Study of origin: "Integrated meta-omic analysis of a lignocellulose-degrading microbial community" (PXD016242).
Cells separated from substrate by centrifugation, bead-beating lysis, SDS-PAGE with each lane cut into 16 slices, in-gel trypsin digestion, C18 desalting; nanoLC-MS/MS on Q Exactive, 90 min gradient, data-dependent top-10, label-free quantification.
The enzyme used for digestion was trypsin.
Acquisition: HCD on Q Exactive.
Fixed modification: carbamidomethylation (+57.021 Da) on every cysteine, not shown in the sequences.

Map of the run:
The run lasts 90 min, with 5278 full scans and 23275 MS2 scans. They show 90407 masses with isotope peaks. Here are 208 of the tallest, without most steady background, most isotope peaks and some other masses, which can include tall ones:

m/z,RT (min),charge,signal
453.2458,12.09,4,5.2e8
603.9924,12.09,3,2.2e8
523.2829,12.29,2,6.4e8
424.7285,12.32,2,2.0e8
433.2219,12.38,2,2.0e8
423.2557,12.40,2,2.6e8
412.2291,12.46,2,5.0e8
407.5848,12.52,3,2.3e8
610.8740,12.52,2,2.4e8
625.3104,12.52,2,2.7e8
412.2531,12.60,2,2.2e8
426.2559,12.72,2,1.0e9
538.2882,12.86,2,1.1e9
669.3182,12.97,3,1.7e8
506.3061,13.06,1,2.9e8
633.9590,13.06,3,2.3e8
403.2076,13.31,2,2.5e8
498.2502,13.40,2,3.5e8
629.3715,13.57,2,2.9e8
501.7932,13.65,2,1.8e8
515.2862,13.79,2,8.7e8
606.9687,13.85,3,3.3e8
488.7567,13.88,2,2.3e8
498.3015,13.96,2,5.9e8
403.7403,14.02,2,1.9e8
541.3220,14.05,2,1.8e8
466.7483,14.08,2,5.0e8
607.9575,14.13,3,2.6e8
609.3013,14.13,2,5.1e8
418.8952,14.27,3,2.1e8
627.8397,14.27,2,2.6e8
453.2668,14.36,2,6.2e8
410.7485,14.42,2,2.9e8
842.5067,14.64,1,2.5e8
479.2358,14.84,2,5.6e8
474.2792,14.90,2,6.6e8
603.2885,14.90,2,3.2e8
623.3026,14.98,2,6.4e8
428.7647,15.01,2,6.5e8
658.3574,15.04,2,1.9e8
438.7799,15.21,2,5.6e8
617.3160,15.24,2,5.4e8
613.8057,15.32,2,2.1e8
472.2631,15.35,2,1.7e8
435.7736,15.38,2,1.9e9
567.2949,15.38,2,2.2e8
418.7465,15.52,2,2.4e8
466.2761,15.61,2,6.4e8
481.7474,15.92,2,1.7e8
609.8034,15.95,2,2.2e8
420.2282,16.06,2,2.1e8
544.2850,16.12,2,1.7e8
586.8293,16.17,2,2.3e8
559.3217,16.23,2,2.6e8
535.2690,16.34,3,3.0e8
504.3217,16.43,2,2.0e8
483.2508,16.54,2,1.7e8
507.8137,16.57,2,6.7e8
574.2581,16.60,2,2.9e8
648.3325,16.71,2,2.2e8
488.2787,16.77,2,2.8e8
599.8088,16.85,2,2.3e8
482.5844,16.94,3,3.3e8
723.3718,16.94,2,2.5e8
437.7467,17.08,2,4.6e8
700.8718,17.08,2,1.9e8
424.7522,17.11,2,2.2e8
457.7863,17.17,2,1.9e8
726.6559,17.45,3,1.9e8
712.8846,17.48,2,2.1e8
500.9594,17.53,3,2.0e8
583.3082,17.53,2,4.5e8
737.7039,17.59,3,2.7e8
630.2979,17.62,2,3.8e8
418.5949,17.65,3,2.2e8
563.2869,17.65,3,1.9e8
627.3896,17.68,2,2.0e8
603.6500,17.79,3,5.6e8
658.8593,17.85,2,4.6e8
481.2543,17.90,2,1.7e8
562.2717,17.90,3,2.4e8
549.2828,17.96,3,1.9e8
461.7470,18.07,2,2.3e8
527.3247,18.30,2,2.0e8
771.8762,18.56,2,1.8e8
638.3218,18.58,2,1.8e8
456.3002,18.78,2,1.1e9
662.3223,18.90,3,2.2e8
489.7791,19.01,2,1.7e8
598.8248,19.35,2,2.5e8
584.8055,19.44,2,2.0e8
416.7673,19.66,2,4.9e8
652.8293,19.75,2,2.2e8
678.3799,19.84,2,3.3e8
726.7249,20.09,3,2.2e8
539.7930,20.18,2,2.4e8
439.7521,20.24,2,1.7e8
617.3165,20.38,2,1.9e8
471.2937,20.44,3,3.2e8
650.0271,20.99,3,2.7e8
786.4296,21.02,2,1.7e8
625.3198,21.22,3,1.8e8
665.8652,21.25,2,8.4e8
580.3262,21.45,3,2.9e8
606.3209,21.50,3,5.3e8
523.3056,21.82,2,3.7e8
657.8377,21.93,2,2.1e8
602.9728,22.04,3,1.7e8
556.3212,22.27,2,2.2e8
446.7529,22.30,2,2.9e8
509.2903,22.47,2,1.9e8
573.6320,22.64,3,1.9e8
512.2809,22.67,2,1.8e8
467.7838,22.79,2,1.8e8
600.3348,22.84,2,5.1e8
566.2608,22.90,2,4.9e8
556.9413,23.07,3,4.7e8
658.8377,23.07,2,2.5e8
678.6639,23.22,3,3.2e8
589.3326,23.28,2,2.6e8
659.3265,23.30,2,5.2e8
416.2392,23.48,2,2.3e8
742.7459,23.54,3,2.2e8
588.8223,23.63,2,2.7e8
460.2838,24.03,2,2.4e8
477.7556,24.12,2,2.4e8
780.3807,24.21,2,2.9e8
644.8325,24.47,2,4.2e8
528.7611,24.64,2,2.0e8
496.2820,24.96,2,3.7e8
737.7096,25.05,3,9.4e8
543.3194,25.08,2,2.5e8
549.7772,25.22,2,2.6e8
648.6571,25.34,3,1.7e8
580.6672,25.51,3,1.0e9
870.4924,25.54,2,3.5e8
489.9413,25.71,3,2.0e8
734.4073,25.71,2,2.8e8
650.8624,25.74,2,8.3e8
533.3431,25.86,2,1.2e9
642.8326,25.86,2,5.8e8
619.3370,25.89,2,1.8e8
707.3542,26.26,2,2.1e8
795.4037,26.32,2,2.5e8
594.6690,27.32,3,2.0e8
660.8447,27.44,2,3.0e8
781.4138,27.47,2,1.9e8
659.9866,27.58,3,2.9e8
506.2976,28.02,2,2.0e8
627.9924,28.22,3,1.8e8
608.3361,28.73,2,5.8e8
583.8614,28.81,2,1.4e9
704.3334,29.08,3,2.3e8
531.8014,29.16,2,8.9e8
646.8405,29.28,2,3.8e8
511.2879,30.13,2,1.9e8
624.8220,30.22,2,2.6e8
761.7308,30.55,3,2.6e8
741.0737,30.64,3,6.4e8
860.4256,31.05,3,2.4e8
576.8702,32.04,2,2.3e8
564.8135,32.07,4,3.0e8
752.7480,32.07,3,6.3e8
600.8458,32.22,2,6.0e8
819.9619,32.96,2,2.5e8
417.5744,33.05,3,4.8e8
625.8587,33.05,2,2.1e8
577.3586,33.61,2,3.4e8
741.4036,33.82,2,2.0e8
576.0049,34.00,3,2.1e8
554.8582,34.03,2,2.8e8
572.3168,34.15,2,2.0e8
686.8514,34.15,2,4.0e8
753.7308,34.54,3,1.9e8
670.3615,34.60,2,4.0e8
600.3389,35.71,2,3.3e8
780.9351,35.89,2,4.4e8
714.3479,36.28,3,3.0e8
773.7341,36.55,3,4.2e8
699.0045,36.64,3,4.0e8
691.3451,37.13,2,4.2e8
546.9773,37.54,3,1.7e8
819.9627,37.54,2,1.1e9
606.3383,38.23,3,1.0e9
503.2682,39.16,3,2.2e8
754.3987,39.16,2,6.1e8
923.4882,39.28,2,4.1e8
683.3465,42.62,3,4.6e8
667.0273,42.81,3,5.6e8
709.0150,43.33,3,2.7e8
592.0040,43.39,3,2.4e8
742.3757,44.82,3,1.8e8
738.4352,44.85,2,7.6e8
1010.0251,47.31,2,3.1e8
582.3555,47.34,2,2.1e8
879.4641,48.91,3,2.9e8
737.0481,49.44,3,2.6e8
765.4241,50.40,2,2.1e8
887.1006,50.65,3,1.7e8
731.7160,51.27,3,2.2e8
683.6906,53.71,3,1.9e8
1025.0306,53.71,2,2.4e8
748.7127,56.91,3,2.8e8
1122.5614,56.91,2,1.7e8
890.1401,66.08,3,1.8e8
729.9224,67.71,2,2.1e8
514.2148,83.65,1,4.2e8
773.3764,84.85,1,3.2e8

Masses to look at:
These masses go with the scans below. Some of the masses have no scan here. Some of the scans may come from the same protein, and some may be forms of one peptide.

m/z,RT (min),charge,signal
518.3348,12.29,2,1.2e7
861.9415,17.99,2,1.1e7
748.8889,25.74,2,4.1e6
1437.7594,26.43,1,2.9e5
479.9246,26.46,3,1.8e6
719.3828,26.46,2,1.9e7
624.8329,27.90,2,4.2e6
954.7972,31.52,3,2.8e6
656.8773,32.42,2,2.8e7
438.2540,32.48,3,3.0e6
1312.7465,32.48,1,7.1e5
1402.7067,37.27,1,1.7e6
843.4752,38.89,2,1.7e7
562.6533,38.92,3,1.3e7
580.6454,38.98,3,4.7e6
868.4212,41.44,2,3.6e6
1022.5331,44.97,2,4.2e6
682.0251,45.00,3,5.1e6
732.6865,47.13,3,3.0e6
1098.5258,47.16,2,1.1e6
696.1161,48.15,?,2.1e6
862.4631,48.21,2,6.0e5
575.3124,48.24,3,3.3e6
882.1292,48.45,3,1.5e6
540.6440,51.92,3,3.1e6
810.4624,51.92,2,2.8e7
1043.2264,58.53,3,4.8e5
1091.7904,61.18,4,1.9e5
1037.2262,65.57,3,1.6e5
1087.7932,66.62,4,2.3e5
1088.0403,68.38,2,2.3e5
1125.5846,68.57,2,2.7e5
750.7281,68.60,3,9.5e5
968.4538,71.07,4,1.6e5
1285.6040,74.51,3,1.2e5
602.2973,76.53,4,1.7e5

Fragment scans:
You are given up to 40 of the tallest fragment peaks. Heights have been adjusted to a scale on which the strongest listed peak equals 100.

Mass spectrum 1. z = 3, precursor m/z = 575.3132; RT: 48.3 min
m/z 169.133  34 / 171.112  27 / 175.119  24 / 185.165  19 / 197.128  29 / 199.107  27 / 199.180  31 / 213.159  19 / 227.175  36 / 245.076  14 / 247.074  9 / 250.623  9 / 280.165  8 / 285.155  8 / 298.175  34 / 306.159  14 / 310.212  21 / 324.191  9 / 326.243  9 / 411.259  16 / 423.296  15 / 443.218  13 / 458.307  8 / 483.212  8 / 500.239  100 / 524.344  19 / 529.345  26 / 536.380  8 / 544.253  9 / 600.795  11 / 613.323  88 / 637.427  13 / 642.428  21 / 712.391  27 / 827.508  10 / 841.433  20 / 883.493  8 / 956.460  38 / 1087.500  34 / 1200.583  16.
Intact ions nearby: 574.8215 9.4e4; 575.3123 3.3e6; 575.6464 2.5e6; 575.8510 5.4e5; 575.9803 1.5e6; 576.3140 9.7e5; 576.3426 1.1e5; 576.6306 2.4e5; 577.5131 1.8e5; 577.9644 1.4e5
Labelled peaks:
  175.119 y_1 +R
  306.159 y_2 +M
  443.218 y_3 +H
  500.239 y_4 +G
  250.623 y_4(2+)
  613.323 y_5 +I
  712.391 y_6 +V
  841.433 y_7 +E
  956.460 y_8 +D
  1087.500 y_9 +M
  544.253 y_9(2+)
  1200.583 y_10 +L
  600.795 y_10(2+)
  199.107 b_2 +TP
  298.175 b_3 +V
  411.259 b_4 +I
  524.344 b_5 +L
  637.427 b_6 +L
  883.493 b_8 +MD
  483.212 y_4-17
  280.165 b_3-18
  171.112 a_2
  169.133 internal-PV-28
  185.165 internal-VI-28
  197.128 internal-PV
  199.180 internal-IL-28
  213.159 internal-VI
  227.175 internal-IL
  245.076 internal-DE
  247.074 internal-MD
  310.212 internal-PVI
  326.243 internal-VIL
  423.296 internal-PVIL
  536.380 internal-PVILL
Best match: TPVILLMDEVIGHMR
ID confidence: 99%
Source protein: 2-oxoglutarate ferredoxin oxidoreductase, alpha subunit (SAMN05660923_02564, A0A1H3CVS1, Tepidimicrobium xylanilyticum)

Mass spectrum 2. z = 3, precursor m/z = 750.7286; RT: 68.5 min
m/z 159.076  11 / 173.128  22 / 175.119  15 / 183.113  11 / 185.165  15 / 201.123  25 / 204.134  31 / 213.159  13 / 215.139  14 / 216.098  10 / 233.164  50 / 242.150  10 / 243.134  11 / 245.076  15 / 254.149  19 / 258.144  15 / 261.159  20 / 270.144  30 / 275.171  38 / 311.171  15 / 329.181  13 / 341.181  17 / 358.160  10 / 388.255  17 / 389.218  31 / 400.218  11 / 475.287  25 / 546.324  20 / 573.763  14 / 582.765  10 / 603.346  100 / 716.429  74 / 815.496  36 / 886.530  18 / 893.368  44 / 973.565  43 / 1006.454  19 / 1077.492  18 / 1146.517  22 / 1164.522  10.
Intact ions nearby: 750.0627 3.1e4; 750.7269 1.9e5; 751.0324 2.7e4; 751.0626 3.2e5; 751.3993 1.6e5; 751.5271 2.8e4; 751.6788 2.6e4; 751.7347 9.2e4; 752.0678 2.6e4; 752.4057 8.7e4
Labelled peaks:
  204.134 y_2 +GK
  275.171 y_3 +A
  388.255 y_4 +L
  475.287 y_5 +S
  546.324 y_6 +A
  603.346 y_7 +G
  716.429 y_8 +I
  261.159 b_2 +FI
  389.218 b_3 +Q
  893.368 b_7
  1006.454 b_8 +I
  1077.492 b_9 +A
  1164.522 b_10 +S
  258.144 y_3-17
  1146.517 b_10-18
  233.164 a_2
  159.076 internal-AS
  173.128 internal-SL-28
  183.113 internal-SL-18
  201.123 internal-SL
  215.139 internal-EI-28
  216.098 internal-GAS
  242.150 internal-IQ
  243.134 internal-EI
  245.076 internal-ED
  329.181 internal-IGAS
  358.160 internal-DEI
Best match: FIQMEDEIASVSAIIGASLAGK
ID confidence: 99%
Source protein: 2-oxoglutarate ferredoxin oxidoreductase, alpha subunit (SAMN05660923_02564, A0A1H3CVS1, Tepidimicrobium xylanilyticum)

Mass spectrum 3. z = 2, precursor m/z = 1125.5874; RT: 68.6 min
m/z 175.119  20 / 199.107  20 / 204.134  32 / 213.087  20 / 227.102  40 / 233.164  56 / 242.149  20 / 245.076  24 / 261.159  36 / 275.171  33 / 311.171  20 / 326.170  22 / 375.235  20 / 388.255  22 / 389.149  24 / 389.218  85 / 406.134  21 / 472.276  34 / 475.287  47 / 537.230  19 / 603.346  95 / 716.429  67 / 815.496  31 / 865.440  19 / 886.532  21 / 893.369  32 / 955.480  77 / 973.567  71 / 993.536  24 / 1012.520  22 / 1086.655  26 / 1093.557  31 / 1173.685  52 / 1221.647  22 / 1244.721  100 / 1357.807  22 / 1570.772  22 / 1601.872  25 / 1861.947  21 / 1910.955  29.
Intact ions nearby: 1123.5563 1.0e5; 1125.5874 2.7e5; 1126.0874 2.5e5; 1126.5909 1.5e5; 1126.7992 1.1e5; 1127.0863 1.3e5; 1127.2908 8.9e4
Same neutral mass as scan 2, in a different charge state and at about the same time. The peaks in common include scan 2's b_3, b_7, y_2, y_3, y_4, y_5, y_7 and y_8.
Labelled peaks:
  204.134 y_2 +GK
  275.171 y_3 +A
  388.255 y_4 +L
  475.287 y_5 +S
  603.346 y_7 +GA
  716.429 y_8 +I
  1086.655 y_12
  1173.685 y_13 +S
  1244.721 y_14 +A
  1357.807 y_15 +I
  1601.872 y_17 +DE
  1861.947 y_19 +ME
  261.159 b_2 +FI
  389.218 b_3 +Q
  893.369 b_7
  233.164 a_2
  242.149 internal-IQ
  245.076 internal-ED
  389.149 internal-QME
Best match: FIQMEDEIASVSAIIGASLAGK
ID confidence: 99%
Source protein: 2-oxoglutarate ferredoxin oxidoreductase, alpha subunit (SAMN05660923_02564, A0A1H3CVS1, Tepidimicrobium xylanilyticum)

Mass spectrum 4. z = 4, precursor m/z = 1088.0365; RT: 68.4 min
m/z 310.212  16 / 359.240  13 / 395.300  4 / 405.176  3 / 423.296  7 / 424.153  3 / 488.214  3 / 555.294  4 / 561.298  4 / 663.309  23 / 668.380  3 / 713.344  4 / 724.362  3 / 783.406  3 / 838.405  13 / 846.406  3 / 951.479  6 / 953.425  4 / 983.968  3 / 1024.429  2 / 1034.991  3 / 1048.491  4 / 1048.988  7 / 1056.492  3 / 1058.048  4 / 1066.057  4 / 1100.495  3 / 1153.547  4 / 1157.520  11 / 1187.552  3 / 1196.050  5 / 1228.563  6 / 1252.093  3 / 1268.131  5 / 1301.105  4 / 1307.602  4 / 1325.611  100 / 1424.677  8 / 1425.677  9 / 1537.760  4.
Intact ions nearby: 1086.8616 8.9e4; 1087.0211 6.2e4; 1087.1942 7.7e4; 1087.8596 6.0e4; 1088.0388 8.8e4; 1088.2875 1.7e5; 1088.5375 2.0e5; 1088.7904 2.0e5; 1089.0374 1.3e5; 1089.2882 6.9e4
Labelled peaks:
  359.240 y_3 +ALR
  561.298 y_5 +SD
  724.362 y_6 +Y
  838.405 y_7 +N
  953.425 y_8 +D
  1100.495 y_9 +F
  1157.520 y_10 +G
  1228.563 y_11 +A
  1325.611 y_12 +P
  663.309 y_12(2+)
  1424.677 y_13 +V
  1537.760 y_14 +I
  1034.991 y_38(4+)
  310.212 b_3 +VLP
  423.296 b_4 +I
  1307.602 y_12-18
  395.300 a_4
  405.176 internal-FQE
  488.214 internal-PAGFD
  1425.677 y_13+i
Best match: VLPIPLM(+15.99)NVIN(+0.98)GGVHADSGLDFQEFMIVPAGFDNYSDALR
ID confidence: 55%
Not ruled out: VLPIPLM(+15.99)N(+0.98)VINGGVHADSGLDFQEFMIVPAGFDNYSDALR 10%; VLPIPLM(+15.99)NVINGGVHADSGLDFQ(+0.98)EFMIVPAGFDNYSDALR 5%
Positional isomers that this scan does not fully resolve.
Source protein: Enolase (eno, B5Y9E0, Coprothermobacter proteolyticus), if the peptide is right

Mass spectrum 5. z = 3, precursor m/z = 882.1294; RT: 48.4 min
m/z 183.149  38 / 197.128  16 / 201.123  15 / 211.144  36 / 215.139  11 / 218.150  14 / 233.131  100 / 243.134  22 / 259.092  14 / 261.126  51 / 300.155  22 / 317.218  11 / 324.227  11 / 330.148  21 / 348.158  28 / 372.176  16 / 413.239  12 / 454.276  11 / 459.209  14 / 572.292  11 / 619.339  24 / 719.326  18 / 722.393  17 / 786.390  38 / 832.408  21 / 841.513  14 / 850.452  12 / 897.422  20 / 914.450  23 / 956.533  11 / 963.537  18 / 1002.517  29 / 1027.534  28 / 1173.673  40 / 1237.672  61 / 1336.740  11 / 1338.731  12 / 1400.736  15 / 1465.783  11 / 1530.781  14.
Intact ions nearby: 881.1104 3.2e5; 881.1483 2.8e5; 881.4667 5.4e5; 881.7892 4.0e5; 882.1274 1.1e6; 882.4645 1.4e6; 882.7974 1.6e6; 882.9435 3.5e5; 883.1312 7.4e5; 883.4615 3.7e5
Labelled peaks:
  619.339 y_11(2+)
  1400.736 y_12 +Y
  832.408 b_8
  1002.517 b_10 +LG
Best match: FGGQILDTLGIEYFISVPYTEGPK
ID confidence: 30%

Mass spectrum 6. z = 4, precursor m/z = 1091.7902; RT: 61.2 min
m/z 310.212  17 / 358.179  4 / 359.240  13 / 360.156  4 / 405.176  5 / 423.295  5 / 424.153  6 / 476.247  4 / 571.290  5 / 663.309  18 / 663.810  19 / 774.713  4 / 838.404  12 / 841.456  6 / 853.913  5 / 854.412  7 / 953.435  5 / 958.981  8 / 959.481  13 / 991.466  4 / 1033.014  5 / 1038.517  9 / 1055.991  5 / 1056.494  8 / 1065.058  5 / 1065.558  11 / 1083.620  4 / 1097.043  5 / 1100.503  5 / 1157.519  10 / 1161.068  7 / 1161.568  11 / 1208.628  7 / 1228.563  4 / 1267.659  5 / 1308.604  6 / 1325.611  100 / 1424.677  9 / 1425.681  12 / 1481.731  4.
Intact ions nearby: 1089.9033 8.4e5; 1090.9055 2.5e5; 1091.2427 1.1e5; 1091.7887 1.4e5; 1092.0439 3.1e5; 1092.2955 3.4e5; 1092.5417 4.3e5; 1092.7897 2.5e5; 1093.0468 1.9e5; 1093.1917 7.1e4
Labelled peaks:
  359.240 y_3 +ALR
  838.404 y_7
  953.435 y_8 +D
  1100.503 y_9 +F
  1157.519 y_10 +G
  1228.563 y_11 +A
  1325.611 y_12 +P
  663.309 y_12(2+)
  1424.677 y_13 +V
  310.212 b_3 +VLP
  423.295 b_4 +I
  1065.058 b_21(2+)
  358.179 internal-PLM(+15.99)
  405.176 internal-FQE
  424.153 internal-EFM(+15.99)
  571.290 internal-PLM(+15.99)NV
  663.810 y_12(2+)+i
  1065.558 b_21(2+)+i
  1425.681 y_13+i
Best match: VLPIPLM(+15.99)NVINGGVHADSGLDFQEFM(+15.99)IVPAGFDNYSDALR
ID confidence: 90%
Source protein: Enolase (eno, B5Y9E0, Coprothermobacter proteolyticus)

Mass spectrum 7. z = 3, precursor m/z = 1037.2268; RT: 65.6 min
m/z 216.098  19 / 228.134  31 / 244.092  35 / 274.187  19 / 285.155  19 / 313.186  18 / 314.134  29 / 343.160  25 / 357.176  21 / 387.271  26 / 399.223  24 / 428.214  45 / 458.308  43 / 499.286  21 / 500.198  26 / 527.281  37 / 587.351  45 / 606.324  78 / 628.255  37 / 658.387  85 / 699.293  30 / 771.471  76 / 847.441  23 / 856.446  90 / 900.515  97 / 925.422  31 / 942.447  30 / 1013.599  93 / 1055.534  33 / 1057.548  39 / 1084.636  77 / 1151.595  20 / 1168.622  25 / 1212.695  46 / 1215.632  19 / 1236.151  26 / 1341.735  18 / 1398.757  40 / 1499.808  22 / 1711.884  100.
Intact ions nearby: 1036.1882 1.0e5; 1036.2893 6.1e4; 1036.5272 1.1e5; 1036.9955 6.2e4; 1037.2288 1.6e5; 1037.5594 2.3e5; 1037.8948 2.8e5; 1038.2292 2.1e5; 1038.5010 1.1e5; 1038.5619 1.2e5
Labelled peaks:
  606.324 y_6
  1341.735 y_25(2+)
  313.186 b_3 +ALQ
  428.214 b_4 +D
  527.281 b_5 +V
  499.286 a_5
Best match: ALQDVLPLFPANVDAAFLIVQHMPGGFTK
ID confidence: 60%
Source protein: Protein-glutamate methylesterase/protein-glutamine glutaminase (cheB, A3DCP8, Acetivibrio thermocellus), if the peptide is right

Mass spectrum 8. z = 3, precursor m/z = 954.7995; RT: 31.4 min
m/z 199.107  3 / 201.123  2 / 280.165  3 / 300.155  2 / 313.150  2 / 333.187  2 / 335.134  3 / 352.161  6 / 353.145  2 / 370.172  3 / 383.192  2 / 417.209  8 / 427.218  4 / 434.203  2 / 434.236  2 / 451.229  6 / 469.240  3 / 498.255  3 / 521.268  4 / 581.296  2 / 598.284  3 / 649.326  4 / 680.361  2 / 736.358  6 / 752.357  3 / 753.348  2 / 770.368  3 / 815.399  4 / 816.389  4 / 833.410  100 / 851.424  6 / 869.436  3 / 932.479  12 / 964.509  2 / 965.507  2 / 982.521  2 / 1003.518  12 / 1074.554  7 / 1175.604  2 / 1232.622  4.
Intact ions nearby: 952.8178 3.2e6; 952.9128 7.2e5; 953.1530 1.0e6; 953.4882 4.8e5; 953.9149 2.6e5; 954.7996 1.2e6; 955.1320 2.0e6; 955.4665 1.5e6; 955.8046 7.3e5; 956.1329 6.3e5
Labelled peaks:
  333.187 y_3 +GTR
  434.236 y_4 +T
  521.268 y_5 +S
  649.326 y_7 +GA
  736.358 y_8 +S
  833.410 y_9 +P
  417.209 y_9(2+)
  932.479 y_10 +V
  1003.518 y_11 +A
  1074.554 y_12 +A
  1175.604 y_13 +T
  1232.622 y_14 +G
  370.172 b_4
  469.240 b_5 +V
  598.284 b_6 +E
  770.368 b_8 +AT
  869.436 b_9 +V
  982.521 b_10 +L
  815.399 y_9-18
  816.389 y_9-17
  352.161 b_4-18
  353.145 b_4-17
  451.229 b_5-18
  752.357 b_8-18
  753.348 b_8-17
  851.424 b_9-18
  964.509 b_10-18
  199.107 internal-PT
  201.123 internal-TV
  300.155 internal-VEA
  313.150 internal-NPT
  427.218 internal-PTVE
  498.255 internal-PTVEA
  965.507 b_10-18+i
Best match: GNPTVEATVLLEDGSM(+15.99)GTAAVPSGASTGTR
ID confidence: 99%
Source protein: Enolase (eno, B5Y9E0, Coprothermobacter proteolyticus)

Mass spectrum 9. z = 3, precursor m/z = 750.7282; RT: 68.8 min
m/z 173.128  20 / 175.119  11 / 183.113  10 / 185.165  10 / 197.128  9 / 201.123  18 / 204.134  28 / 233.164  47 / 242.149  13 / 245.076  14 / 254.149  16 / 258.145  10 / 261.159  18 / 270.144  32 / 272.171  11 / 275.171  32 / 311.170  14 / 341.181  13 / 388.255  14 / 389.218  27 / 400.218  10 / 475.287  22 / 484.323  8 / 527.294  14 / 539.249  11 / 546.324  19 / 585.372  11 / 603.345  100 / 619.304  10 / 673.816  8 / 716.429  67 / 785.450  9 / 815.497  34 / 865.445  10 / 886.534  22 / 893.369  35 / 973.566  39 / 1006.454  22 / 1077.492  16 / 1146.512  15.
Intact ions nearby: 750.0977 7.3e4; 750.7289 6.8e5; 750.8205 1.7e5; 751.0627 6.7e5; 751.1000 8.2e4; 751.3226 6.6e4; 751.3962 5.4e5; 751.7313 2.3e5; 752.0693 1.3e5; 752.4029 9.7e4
The same precursor as scan 2 and at about the same time. The peaks in common include that scan's b_9, y_2, y_3, y_4, y_5, y_6, y_7 and y_8.
Labelled peaks:
  204.134 y_2 +GK
  275.171 y_3 +A
  388.255 y_4 +L
  475.287 y_5 +S
  546.324 y_6 +A
  603.345 y_7 +G
  716.429 y_8 +I
  261.159 b_2 +FI
  389.218 b_3 +Q
  893.369 b_7
  1006.454 b_8 +I
  1077.492 b_9 +A
  258.145 y_3-17
  1146.512 b_10-18
  233.164 a_2
  173.128 internal-SL-28
  183.113 internal-SL-18
  201.123 internal-SL
  242.149 internal-IQ
  245.076 internal-ED
Best match: FIQMEDEIASVSAIIGASLAGK
ID confidence: 99%
Source protein: 2-oxoglutarate ferredoxin oxidoreductase, alpha subunit (SAMN05660923_02564, A0A1H3CVS1, Tepidimicrobium xylanilyticum)

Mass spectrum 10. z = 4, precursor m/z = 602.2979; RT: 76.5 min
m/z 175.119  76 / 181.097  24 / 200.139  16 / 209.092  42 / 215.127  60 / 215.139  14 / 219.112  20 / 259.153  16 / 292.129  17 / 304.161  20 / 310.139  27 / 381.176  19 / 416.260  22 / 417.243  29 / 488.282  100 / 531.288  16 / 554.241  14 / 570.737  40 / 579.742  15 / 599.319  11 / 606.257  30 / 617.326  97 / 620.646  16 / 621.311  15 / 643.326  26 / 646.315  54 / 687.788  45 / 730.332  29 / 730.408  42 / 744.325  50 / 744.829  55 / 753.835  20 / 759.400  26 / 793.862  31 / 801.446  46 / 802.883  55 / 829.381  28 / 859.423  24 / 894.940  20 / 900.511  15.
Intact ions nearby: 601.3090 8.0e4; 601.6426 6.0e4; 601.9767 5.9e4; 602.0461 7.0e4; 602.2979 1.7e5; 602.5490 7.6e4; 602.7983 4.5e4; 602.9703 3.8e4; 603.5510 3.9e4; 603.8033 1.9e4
Labelled peaks: nothing assigned
Best match: unassigned

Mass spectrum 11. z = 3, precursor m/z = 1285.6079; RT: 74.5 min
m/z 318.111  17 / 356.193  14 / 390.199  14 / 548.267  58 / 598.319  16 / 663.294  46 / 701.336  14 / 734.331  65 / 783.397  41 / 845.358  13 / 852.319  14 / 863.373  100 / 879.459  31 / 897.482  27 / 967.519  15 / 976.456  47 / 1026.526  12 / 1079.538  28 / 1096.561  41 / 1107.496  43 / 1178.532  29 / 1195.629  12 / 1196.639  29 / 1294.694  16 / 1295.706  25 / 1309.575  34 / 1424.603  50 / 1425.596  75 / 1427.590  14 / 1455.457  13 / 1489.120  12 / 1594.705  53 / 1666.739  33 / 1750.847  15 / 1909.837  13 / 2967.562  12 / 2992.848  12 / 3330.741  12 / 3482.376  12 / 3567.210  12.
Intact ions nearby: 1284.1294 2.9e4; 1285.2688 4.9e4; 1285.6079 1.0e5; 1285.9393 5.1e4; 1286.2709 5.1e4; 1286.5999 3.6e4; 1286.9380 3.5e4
Labelled peaks:
  390.199 y_3 +ENK
  548.267 y_5 +GT
  663.294 y_6 +D
  734.331 y_7 +A
  863.373 y_8 +E
  976.456 y_9 +I
  1107.496 y_10 +M
  1178.532 y_11 +A
  1309.575 y_12 +M
  1424.603 y_13 +D
  1594.705 y_15 +GI
  356.193 b_4
  783.397 b_8
  967.519 b_10 +LA
  1096.561 b_11 +E
  1195.629 b_12 +V
  1294.694 b_13 +V
  845.358 y_8-18
  879.459 b_9-17
  1079.538 b_11-17
  318.111 internal-MDA
  1196.639 b_12+i
  1295.706 b_13+i
  1425.596 y_13+i
Best match: AVANINEALAEVVIGMDAYDQAGIDMAMIEADGTENK picked at isotope +2
ID confidence: 85%
Source protein: Enolase (eno, B5Y9E0, Coprothermobacter proteolyticus)

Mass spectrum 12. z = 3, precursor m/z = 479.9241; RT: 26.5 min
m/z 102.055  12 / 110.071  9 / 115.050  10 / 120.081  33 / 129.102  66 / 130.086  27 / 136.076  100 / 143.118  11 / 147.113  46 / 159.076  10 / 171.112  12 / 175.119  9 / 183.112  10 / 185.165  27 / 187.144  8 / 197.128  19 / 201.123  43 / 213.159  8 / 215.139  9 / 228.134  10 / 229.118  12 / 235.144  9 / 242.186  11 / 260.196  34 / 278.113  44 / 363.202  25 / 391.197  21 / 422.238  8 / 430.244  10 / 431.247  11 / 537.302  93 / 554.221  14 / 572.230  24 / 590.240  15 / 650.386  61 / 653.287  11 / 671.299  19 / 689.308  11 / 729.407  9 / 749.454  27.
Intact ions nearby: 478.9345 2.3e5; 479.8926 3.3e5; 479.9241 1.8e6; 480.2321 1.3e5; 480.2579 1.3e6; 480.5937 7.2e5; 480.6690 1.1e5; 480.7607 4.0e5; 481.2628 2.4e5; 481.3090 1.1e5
Labelled peaks:
  147.113 y_1 +K
  260.196 y_2 +L
  537.302 y_5 +GGY
  650.386 y_6 +L
  749.454 y_7 +V
  115.050 b_2 +GG
  590.240 b_7
  689.308 b_8 +V
  129.102 y_1-18
  130.086 y_1-17
  242.186 y_2-18
  572.230 b_7-18
  671.299 b_8-18
  143.118 internal-AV-28
  171.112 internal-AV
  185.165 internal-VL-28
  213.159 internal-VL
  228.134 internal-LGG
  278.113 internal-GGY
  391.197 internal-LGGY
  136.076 Imm-Y
Best match: GGSDTTAVVLGGYLK
ID confidence: 99%
Source protein: Aspartokinase (TEPIRE1_2138, F4LQV8, Tepidanaerobacter acetatoxydans)

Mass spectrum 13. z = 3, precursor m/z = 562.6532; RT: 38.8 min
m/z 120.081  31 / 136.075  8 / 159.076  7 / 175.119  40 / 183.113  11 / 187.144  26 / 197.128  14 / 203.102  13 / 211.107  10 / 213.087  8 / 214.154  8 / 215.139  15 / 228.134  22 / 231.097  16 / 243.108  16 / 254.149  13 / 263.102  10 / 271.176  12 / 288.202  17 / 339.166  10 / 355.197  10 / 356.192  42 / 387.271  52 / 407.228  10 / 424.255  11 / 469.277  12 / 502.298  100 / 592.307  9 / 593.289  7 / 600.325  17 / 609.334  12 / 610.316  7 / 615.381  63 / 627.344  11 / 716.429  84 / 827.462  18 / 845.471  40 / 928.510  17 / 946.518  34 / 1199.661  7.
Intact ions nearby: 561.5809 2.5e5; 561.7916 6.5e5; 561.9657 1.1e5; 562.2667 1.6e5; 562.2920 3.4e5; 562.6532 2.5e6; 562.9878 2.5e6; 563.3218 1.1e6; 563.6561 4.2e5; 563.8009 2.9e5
Labelled peaks:
  175.119 y_1 +R
  288.202 y_2 +I
  387.271 y_3 +V
  502.298 y_4 +D
  615.381 y_5 +L
  716.429 y_6 +T
  845.471 y_7 +E
  946.518 y_8 +T
  609.334 y_11(2+) +GTL
  228.134 b_2 +LN
  356.192 b_3 +Q
  469.277 b_4 +I
  627.344 b_6 +GT
  271.176 y_2-17
  827.462 y_7-18
  928.510 y_8-18
  1199.661 y_11-18
  211.107 b_2-17
  339.166 b_3-17
  610.316 b_6-17
  159.076 internal-GT
  187.144 internal-TL-28
  197.128 internal-TL-18
  203.102 internal-TE-28
  213.087 internal-TE-18
  215.139 internal-TL
  231.097 internal-TE
  243.108 internal-NQ
Best match: LNQIGTLTETLDVIR
ID confidence: 99%
Source protein: Enolase (eno, B5Y9E0, Coprothermobacter proteolyticus)

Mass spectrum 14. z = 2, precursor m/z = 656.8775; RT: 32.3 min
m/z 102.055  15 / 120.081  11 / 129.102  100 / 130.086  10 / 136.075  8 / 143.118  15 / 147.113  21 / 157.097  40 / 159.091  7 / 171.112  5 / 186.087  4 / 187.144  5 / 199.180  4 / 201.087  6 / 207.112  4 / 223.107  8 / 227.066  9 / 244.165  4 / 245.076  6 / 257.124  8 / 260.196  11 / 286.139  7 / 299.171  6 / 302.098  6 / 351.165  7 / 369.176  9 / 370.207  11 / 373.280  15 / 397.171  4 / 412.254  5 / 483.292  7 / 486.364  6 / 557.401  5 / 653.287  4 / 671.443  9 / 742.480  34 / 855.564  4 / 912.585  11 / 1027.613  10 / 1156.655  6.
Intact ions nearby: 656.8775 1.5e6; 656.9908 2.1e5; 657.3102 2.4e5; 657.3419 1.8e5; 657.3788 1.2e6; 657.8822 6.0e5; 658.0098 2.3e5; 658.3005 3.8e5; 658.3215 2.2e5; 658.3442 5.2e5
Labelled peaks:
  147.113 y_1 +K
  260.196 y_2 +I
  373.280 y_3 +L
  486.364 y_4 +I
  557.401 y_5 +A
  671.443 y_6 +N
  742.480 y_7 +A
  855.564 y_8 +I
  912.585 y_9 +G
  1027.613 y_10 +D
  1156.655 y_11 +E
  157.097 b_2 +GV
  286.139 b_3 +E
  130.086 y_1-17
  129.102 a_2
  143.118 internal-GI-28
  171.112 internal-GI
  186.087 internal-AN
  227.066 internal-ED-18
  245.076 internal-ED
  257.124 internal-ANA
  299.171 internal-IAN
  302.098 internal-EDG
  370.207 internal-IANA
  412.254 internal-NAIL
  102.055 Imm-E
Best match: GVEDGIANAILIK
ID confidence: 99%
Source protein: Enolase (eno, B5Y9E0, Coprothermobacter proteolyticus)

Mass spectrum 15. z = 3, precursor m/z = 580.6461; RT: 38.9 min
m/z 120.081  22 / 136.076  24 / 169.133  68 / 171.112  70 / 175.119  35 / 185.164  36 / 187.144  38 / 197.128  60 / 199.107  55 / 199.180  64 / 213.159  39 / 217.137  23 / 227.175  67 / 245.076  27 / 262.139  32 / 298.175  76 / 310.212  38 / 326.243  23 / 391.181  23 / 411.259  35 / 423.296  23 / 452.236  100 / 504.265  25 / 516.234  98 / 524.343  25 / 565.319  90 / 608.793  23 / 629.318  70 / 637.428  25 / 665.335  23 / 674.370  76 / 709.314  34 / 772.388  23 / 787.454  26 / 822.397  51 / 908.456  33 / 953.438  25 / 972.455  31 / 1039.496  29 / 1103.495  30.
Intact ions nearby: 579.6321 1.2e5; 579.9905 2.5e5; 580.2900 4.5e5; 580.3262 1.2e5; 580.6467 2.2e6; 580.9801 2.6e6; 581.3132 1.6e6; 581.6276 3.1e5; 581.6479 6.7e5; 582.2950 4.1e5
Against scan 1, this peptide measures about 16.00 Da heavier. Recurring here: scan 1's b_2, b_3, b_4, b_5, b_6 and y_1. Shifted by that mass, divided by the ion's charge: scan 1's y_4 to 516.234, y_5 to 629.318, y_8 to 972.455, y_9 to 1103.495, y_10(2+) to 608.793.
Labelled peaks:
  175.119 y_1 +R
  516.234 y_4 +GHM(+15.99)
  629.318 y_5 +I
  972.455 y_8 +DEV
  1103.495 y_9 +M
  608.793 y_10(2+) +L
  665.335 y_11(2+) +L
  199.107 b_2 +TP
  298.175 b_3 +V
  411.259 b_4 +I
  524.343 b_5 +L
  637.428 b_6 +L
  452.236 y_4-64
  565.319 y_5-64
  908.456 y_8-64
  1039.496 y_9-64
  171.112 a_2
  310.212 internal-PVI
  326.243 internal-VIL
  423.296 internal-PVIL
Best match: TPVILLMDEVIGHM(+15.99)R
ID confidence: 99%
Source protein: 2-oxoglutarate ferredoxin oxidoreductase, alpha subunit (SAMN05660923_02564, A0A1H3CVS1, Tepidimicrobium xylanilyticum)
Likely co-fragmented peptide: VDEHVELMIGLIEDK [z=3] - y_2 262.139, y_3 391.181, y_4 504.265, y_6 674.370, b_6 709.314, y_7 787.454, b_7 822.397, b_8 953.438

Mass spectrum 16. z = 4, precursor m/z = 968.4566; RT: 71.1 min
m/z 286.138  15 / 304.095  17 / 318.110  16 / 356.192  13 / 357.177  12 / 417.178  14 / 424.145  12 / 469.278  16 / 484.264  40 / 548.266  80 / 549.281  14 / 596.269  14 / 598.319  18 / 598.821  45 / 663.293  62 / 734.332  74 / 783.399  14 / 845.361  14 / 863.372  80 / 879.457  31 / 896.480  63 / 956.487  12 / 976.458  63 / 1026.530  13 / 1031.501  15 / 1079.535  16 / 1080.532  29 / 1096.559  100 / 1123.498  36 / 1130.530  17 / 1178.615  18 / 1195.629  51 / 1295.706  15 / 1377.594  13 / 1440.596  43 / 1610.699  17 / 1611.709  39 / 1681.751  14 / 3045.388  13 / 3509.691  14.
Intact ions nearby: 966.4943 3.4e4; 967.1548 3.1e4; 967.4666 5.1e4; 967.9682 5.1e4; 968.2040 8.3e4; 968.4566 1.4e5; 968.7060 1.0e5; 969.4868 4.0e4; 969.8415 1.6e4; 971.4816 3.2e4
Labelled peaks:
  548.266 y_5
  663.293 y_6 +D
  734.332 y_7 +A
  863.372 y_8 +E
  976.458 y_9 +I
  1123.498 y_10 +M(+15.99)
  1440.596 y_13 +DMA
  1610.699 y_15 +GI
  1681.751 y_16 +A
  356.192 b_4
  469.278 b_5 +I
  783.399 b_8 +NEA
  896.480 b_9 +L
  1096.559 b_11 +AE
  1195.629 b_12 +V
  845.361 y_8-18
  1130.530 y_11-64
  879.457 b_9-17
  1079.535 b_11-17
  286.138 internal-GID
  304.095 internal-GMD
  318.110 internal-MDA
  357.177 internal-INE
  417.178 internal-IGMD
  1080.532 b_11-17+i
  1611.709 y_15+i
Best match: AVANINEALAEVVIGMDAYDQAGIDMAM(+15.99)IEADGTENK picked at isotope +2
ID confidence: 85%
Source protein: Enolase (eno, B5Y9E0, Coprothermobacter proteolyticus)

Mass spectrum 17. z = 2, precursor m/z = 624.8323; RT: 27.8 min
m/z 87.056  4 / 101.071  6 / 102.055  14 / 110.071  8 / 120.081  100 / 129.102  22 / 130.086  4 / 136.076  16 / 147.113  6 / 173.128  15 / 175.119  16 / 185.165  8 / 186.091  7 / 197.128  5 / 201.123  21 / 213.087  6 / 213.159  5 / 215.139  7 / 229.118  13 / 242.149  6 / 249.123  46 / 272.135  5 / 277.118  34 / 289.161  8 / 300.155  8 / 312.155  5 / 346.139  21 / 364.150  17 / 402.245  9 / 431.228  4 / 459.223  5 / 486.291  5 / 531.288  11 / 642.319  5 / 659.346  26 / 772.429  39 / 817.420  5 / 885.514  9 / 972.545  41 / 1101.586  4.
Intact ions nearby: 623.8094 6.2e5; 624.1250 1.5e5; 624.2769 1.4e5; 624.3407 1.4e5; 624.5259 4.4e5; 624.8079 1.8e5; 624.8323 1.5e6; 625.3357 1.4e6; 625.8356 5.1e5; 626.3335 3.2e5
Labelled peaks: nothing assigned
Best match: unidentified

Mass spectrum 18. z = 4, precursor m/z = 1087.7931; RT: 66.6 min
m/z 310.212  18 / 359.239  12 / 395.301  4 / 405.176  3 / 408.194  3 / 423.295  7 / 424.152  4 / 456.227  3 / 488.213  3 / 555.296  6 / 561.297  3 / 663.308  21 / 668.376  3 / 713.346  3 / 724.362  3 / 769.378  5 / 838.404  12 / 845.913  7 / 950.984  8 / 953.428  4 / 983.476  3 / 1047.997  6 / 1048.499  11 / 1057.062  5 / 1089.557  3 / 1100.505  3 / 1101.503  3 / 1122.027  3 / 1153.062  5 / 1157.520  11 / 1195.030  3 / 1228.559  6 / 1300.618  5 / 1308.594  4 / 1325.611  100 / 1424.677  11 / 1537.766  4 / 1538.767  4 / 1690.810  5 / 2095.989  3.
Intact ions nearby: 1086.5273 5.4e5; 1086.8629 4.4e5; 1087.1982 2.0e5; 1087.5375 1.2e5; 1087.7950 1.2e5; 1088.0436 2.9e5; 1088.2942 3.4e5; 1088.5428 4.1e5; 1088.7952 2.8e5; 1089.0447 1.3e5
Against scan 6, this peptide measures about 15.99 Da lighter. Recurring here: that scan's y_7, y_8, y_9, y_10, y_11, y_12, y_12(2+) and y_13. Moved by the same mass, divided by the ion's charge: scan 6's b_21(2+) to 1057.062.
Labelled peaks:
  359.239 y_3 +ALR
  561.297 y_5 +SD
  724.362 y_6 +Y
  838.404 y_7 +N
  953.428 y_8 +D
  1100.505 y_9 +F
  1157.520 y_10 +G
  1228.559 y_11 +A
  1325.611 y_12 +P
  663.308 y_12(2+)
  1424.677 y_13 +V
  1537.766 y_14 +I
  769.378 y_14(2+)
  310.212 b_3 +VLP
  423.295 b_4 +I
  1057.062 b_21(2+)
  1308.594 y_12-17
  395.301 a_4
  405.176 internal-FQE
  408.194 internal-FM(+15.99)I
  424.152 internal-EFM(+15.99)
  456.227 internal-PLMN
  488.213 internal-PAGFD
  555.296 internal-PLMNV
  668.376 internal-PLMNVI
  1101.503 y_9+i
  1538.767 y_14+i
Best match: VLPIPLMNVINGGVHADSGLDFQEFM(+15.99)IVPAGFDNYSDALR
ID confidence: 55%
Not ruled out: VLPIPLM(+15.99)NVINGGVHADSGLDFQEFMIVPAGFDNYSDALR 30%
Positional isomers that this scan does not fully resolve.
Source protein: Enolase (eno, B5Y9E0, Coprothermobacter proteolyticus)

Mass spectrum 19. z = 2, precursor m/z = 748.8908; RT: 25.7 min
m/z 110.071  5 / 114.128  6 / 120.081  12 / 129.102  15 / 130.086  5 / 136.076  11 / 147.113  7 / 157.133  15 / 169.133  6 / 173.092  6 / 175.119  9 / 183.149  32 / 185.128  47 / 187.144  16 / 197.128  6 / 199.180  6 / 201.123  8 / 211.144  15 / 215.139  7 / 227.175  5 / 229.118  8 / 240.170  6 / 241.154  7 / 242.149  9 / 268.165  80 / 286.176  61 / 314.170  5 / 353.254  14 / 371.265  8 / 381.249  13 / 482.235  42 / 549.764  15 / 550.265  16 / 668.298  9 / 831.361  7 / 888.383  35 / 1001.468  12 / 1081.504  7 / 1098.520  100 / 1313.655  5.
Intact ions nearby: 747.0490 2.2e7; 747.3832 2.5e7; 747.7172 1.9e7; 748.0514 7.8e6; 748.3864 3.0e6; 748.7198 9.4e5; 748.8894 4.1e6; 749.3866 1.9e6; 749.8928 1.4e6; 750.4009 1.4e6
Labelled peaks: nothing assigned
Best match: not identified

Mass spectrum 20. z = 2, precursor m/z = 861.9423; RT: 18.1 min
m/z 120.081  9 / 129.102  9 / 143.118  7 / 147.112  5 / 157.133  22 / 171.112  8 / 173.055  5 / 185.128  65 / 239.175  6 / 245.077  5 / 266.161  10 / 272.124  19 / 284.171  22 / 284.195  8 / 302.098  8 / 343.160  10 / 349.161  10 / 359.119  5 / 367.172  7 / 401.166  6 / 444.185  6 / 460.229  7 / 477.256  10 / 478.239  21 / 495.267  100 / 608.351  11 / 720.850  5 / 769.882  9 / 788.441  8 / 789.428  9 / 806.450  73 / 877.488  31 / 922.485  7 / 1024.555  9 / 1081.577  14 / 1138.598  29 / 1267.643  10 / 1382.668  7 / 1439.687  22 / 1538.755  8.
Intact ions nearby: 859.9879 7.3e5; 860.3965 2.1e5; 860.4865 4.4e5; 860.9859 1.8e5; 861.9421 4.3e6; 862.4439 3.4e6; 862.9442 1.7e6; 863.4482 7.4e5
Labelled peaks:
  147.112 y_1 +K
  284.171 y_2 +H
  495.267 y_4 +PN
  608.351 y_5 +L
  806.450 y_7 +PT
  877.488 y_8 +A
  1024.555 y_9 +F
  1081.577 y_10 +G
  1138.598 y_11 +G
  1267.643 y_12 +E
  1382.668 y_13 +D
  1439.687 y_14 +G
  1538.755 y_15 +V
  769.882 y_15(2+)
  185.128 b_2 +IA
  284.195 b_3 +V
  129.102 y_1-18
  266.161 y_2-18
  477.256 y_4-18
  478.239 y_4-17
  788.441 y_7-18
  789.428 y_7-17
  157.133 a_2
  143.118 internal-AV-28
  171.112 internal-AV
  173.055 internal-GD
  245.077 internal-DE
  272.124 internal-VGD
  302.098 internal-GDE
  343.160 internal-AVGD
  349.161 internal-PNH
  359.119 internal-GDEG
  401.166 internal-VGDE
  120.081 Imm-F
Best match: IAVGDEGGFAPTLPNHK
ID confidence: 99%
Source protein: Enolase (eno, B5Y9E0, Coprothermobacter proteolyticus)

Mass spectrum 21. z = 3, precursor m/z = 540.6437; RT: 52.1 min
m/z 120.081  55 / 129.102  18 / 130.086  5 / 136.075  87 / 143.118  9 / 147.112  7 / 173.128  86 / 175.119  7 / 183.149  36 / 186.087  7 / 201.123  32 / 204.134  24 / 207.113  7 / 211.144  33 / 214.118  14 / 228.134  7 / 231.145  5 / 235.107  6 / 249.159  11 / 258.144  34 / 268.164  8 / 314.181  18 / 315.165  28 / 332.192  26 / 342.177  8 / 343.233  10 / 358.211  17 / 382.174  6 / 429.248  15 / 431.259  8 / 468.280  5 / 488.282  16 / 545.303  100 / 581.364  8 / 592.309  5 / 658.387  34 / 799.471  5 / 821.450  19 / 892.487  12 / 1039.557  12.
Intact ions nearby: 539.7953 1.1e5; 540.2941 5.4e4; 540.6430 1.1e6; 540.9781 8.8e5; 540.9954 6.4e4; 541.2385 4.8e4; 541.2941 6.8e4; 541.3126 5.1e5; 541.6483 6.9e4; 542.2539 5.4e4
Labelled peaks:
  147.112 y_1 +K
  204.134 y_2 +G
  332.192 y_3 +Q
  431.259 y_4 +V
  488.282 y_5 +G
  545.303 y_6 +G
  658.387 y_7 +L
  821.450 y_8 +Y
  892.487 y_9 +A
  1039.557 y_10 +F
  201.123 b_2 +SL
  258.144 b_3 +G
  468.280 b_5 +LP
  581.364 b_6 +L
  799.471 b_8 +FA
  129.102 y_1-18
  130.086 y_1-17
  314.181 y_3-18
  315.165 y_3-17
  173.128 a_2
  183.149 internal-LP-28
  186.087 internal-QG
  207.113 internal-AY-28
  211.144 internal-LP
  214.118 internal-GGV
  228.134 internal-VQ
  235.107 internal-AY
  268.164 internal-GLP
  342.177 internal-GGVQ
  358.211 internal-PLF
  382.174 internal-FAY
  429.248 internal-PLFA
  592.309 internal-PLFAY
  120.081 Imm-F
  136.075 Imm-Y
Best match: SLGLPLFAYLGGVQGK
ID confidence: 99%
Source protein: Enolase (eno, B5Y9E0, Coprothermobacter proteolyticus)

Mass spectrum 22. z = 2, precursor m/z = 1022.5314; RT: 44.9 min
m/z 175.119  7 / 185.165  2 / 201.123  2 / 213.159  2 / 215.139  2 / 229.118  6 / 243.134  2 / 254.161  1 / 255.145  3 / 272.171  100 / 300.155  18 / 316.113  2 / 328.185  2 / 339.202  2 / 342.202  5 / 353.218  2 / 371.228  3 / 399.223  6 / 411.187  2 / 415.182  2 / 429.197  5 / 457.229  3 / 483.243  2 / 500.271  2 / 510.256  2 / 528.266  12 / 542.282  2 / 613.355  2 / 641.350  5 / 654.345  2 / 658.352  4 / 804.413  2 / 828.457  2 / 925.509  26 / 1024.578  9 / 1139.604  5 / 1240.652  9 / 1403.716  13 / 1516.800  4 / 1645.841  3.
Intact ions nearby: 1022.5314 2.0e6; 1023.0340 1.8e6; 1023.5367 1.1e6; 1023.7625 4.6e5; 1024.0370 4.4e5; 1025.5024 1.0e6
Labelled peaks:
  175.119 y_1 +R
  272.171 y_2 +P
  658.352 y_6
  828.457 y_8 +GI
  925.509 y_9 +P
  1024.578 y_10 +V
  1139.604 y_11 +D
  1240.652 y_12 +T
  1403.716 y_13 +Y
  1516.800 y_14 +I
  1645.841 y_15 +E
  300.155 b_3 +ADL
  399.223 b_4 +V
  528.266 b_5 +E
  641.350 b_6 +I
  804.413 b_7 +Y
  254.161 y_2-18
  255.145 y_2-17
  510.256 b_5-18
  371.228 a_4
  500.271 a_5
  613.355 a_6
  185.165 internal-LV-28
  201.123 internal-VT
  213.159 internal-LV
  215.139 internal-EI-28
  229.118 internal-DL
  243.134 internal-EI
  328.185 internal-DLV
  339.202 internal-PGIA
  342.202 internal-LVE
  457.229 internal-DLVE
Best match: ADLVEIYTDVPGIAVTDPR
ID confidence: 99%
Source protein: Aspartokinase (TEPIRE1_2138, F4LQV8, Tepidanaerobacter acetatoxydans)

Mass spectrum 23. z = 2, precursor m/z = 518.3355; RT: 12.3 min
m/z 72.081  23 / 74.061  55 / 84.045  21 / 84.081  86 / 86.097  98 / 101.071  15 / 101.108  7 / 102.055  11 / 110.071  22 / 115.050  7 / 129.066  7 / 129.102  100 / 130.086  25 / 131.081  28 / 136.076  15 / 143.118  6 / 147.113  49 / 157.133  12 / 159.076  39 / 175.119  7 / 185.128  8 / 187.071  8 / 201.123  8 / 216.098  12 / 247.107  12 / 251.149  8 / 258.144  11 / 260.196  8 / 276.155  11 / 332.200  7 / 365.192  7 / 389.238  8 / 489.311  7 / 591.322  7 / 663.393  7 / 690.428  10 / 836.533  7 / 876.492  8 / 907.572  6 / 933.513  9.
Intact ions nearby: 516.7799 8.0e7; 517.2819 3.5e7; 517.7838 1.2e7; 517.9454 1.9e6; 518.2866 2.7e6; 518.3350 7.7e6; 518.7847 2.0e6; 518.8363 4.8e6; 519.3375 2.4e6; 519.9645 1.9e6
Labelled peaks:
  147.113 y_1 +K
  260.196 y_2 +L
  836.533 y_7
  907.572 y_8 +A
  663.393 b_6
  332.200 b_6(2+)
  129.102 y_1-18
  130.086 y_1-17
  101.108 a_1
  365.192 internal-LNH
  72.081 Imm-V
  84.081 Imm-K-17
  86.097 Imm-L/I
  110.071 Imm-H
Best match: KAVLNHILK
ID confidence: 99%
Source protein: Aspartokinase (TEPIRE1_2138, F4LQV8, Tepidanaerobacter acetatoxydans)

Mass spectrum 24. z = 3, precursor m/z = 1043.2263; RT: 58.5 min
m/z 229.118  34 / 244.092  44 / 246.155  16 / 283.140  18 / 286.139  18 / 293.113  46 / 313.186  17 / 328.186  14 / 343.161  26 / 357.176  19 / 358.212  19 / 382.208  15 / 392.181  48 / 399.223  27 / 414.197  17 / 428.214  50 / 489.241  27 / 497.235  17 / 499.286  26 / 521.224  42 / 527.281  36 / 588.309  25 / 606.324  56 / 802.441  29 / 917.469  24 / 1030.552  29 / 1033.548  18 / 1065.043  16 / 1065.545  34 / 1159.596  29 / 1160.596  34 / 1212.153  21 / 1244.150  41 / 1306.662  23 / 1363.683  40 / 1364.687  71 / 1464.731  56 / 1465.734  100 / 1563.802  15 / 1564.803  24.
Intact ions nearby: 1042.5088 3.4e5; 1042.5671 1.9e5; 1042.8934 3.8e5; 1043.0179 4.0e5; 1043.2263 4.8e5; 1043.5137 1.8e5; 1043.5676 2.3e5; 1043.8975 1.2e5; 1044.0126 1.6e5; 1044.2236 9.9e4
Labelled peaks:
  606.324 y_6
  1065.043 y_20(2+)
  313.186 b_3 +ALQ
  428.214 b_4 +D
  527.281 b_5 +V
  588.309 y_6-18
  499.286 a_5
  1065.545 y_20(2+)+i
Best match: ALQDVLPLFPANVDAAFLIVQHM(+15.99)PGGFTK picked at isotope +2
ID confidence: 50%
Not ruled out: ALQDVLPLFPAN(+0.98)VDAAFLIVQHM(+15.99)PGGFTK picked at isotope +1 5%
The 1 Da shift has two readings: isotope or deamidation.
Source protein: Protein-glutamate methylesterase/protein-glutamine glutaminase (cheB, A3DCP8, Acetivibrio thermocellus), if the peptide is right

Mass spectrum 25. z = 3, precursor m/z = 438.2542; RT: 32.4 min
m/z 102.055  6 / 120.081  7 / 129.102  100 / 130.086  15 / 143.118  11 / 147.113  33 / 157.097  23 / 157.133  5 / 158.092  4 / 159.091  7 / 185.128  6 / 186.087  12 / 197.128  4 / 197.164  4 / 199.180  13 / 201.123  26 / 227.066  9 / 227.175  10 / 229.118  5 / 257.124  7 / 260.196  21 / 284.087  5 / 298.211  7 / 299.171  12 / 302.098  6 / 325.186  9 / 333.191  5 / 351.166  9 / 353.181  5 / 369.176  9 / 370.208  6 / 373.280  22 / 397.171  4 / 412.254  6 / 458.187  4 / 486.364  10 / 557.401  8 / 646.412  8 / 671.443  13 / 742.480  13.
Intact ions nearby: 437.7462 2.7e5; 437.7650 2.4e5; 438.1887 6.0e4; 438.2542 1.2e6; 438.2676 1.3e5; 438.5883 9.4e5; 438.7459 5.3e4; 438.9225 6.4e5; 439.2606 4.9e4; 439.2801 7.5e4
Same neutral mass as scan 14, at another charge and at about the same time. Shared peaks include scan 14's b_2, y_1, y_2, y_3, y_4, y_5, y_6 and y_7.
Labelled peaks:
  147.113 y_1 +K
  260.196 y_2 +I
  373.280 y_3 +L
  486.364 y_4 +I
  557.401 y_5 +A
  671.443 y_6 +N
  742.480 y_7 +A
  157.097 b_2 +GV
  458.187 b_5 +EDG
  130.086 y_1-17
  129.102 a_2
  157.133 internal-IA-28
  158.092 internal-AN-28
  185.128 internal-IA
  186.087 internal-AN
  199.180 internal-IL-28
  201.123 internal-VE-28
  227.175 internal-IL
  229.118 internal-VE
  257.124 internal-ANA
  284.087 internal-EDG-18
  298.211 internal-AIL
  299.171 internal-IAN
  302.098 internal-EDG
  370.208 internal-IANA
  412.254 internal-NAIL
  102.055 Imm-E
Best match: GVEDGIANAILIK
ID confidence: 99%
Source protein: Enolase (eno, B5Y9E0, Coprothermobacter proteolyticus)

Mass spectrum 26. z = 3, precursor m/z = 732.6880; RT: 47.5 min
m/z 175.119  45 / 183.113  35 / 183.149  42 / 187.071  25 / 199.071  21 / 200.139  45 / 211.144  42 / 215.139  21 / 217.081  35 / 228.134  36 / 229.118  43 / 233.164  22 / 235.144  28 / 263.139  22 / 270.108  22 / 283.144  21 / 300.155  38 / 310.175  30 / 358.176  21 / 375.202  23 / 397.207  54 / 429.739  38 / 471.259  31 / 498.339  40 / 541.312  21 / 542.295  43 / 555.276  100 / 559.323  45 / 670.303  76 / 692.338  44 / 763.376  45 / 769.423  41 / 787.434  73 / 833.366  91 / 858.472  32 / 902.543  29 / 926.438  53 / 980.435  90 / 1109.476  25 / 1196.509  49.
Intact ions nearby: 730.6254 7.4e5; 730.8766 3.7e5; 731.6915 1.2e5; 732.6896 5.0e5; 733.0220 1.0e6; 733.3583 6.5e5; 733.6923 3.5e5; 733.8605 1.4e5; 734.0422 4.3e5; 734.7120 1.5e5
Labelled peaks:
  310.175 y_2 +YK
  397.207 y_3 +S
  555.276 y_5 +GT
  670.303 y_6 +D
  833.366 y_7 +Y
  980.435 y_8 +F
  1109.476 y_9 +E
  1196.509 y_10 +S
  228.134 b_2 +QV
  375.202 b_3 +F
  559.323 b_5 +LA
  787.434 b_7 +LD
  858.472 b_8 +A
  358.176 b_3-17
  471.259 b_4-17
  541.312 b_5-18
  542.295 b_5-17
  769.423 b_7-18
  200.139 a_2
  187.071 internal-DA
  199.071 internal-SE-18
  217.081 internal-SE
  229.118 internal-LD
  300.155 internal-ALD
Best match: QVFLALDAAASEFYDGTSYK
ID confidence: 99%
Source protein: Enolase (eno, B5Y9E0, Coprothermobacter proteolyticus)

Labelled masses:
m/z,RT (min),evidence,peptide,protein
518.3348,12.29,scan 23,KAVLNHILK,Aspartokinase (F4LQV8)
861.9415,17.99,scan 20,IAVGDEGGFAPTLPNHK,eno
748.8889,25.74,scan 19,unknown,-
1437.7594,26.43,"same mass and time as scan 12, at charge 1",GGSDTTAVVLGGYLK,Aspartokinase (F4LQV8)
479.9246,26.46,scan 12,GGSDTTAVVLGGYLK,Aspartokinase (F4LQV8)
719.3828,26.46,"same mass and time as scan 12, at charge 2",GGSDTTAVVLGGYLK,Aspartokinase (F4LQV8)
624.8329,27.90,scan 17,unknown,-
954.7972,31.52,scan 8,GNPTVEATVLLEDGSM(+15.99)GTAAVPSGASTGTR,eno
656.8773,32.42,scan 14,GVEDGIANAILIK,eno
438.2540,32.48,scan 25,GVEDGIANAILIK,eno
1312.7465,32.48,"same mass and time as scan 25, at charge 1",GVEDGIANAILIK,eno
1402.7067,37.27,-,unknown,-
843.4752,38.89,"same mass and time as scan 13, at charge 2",LNQIGTLTETLDVIR,eno
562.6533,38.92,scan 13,LNQIGTLTETLDVIR,eno
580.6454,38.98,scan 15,TPVILLMDEVIGHM(+15.99)R,"2-oxoglutarate ferredoxin oxidoreductase, alpha subunit (A0A1H3CVS1)"
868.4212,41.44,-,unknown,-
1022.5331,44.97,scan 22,ADLVEIYTDVPGIAVTDPR,Aspartokinase (F4LQV8)
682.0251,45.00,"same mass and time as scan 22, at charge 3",ADLVEIYTDVPGIAVTDPR,Aspartokinase (F4LQV8)
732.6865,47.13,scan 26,QVFLALDAAASEFYDGTSYK,eno
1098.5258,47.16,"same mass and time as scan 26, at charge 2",QVFLALDAAASEFYDGTSYK,eno
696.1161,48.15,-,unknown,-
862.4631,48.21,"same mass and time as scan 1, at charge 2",TPVILLMDEVIGHMR,"2-oxoglutarate ferredoxin oxidoreductase, alpha subunit (A0A1H3CVS1)"
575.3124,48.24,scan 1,TPVILLMDEVIGHMR,"2-oxoglutarate ferredoxin oxidoreductase, alpha subunit (A0A1H3CVS1)"
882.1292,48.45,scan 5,FGGQILDTLGIEYFISVPYTEGPK (only a guess),-
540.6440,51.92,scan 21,SLGLPLFAYLGGVQGK,eno
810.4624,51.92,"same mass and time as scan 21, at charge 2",SLGLPLFAYLGGVQGK,eno
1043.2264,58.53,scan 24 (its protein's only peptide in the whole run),ALQDVLPLFPANVDAAFLIVQHM(+15.99)PGGFTK picked at isotope +2 (only a guess),"cheB, if the peptide is right (rests on one peptide)"
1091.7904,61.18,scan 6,VLPIPLM(+15.99)NVINGGVHADSGLDFQEFM(+15.99)IVPAGFDNYSDALR,eno
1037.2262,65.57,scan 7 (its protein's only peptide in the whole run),ALQDVLPLFPANVDAAFLIVQHMPGGFTK (uncertain),"cheB, if the peptide is right (rests on one peptide)"
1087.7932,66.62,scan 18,VLPIPLMNVINGGVHADSGLDFQEFM(+15.99)IVPAGFDNYSDALR (site uncertain),eno
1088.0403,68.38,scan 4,VLPIPLM(+15.99)NVIN(+0.98)GGVHADSGLDFQEFMIVPAGFDNYSDALR (uncertain),"eno, if the peptide is right"
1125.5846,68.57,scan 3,FIQMEDEIASVSAIIGASLAGK,"2-oxoglutarate ferredoxin oxidoreductase, alpha subunit (A0A1H3CVS1)"
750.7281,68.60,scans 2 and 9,FIQMEDEIASVSAIIGASLAGK,"2-oxoglutarate ferredoxin oxidoreductase, alpha subunit (A0A1H3CVS1)"
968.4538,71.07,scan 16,AVANINEALAEVVIGMDAYDQAGIDMAM(+15.99)IEADGTENK picked at isotope +2,eno
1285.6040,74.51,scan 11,AVANINEALAEVVIGMDAYDQAGIDMAMIEADGTENK picked at isotope +2,eno
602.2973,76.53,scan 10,unknown,-

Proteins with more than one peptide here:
- Scans 1, 2, 3, 9 and 15: 2 peptides of 2-oxoglutarate ferredoxin oxidoreductase, alpha subunit (SAMN05660923_02564, A0A1H3CVS1, Tepidimicrobium xylanilyticum). These scans cover residues 53-74 and 165-179 of its 380 residues.
- Scans 6, 8, 11, 13, 14, 16, 18, 20, 21, 25 and 26: 8 peptides of Enolase (eno, B5Y9E0, Coprothermobacter proteolyticus). These scans cover residues 22-51, 71-107, 129-184, 204-220, 240-259 and 327-354 of its 432 residues. Scan 4 may belong here too.
- Scans 12, 22 and 23: 3 peptides of Aspartokinase (TEPIRE1_2138, F4LQV8, Tepidanaerobacter acetatoxydans). These scans cover residues 20-28 and 156-189 of its 394 residues.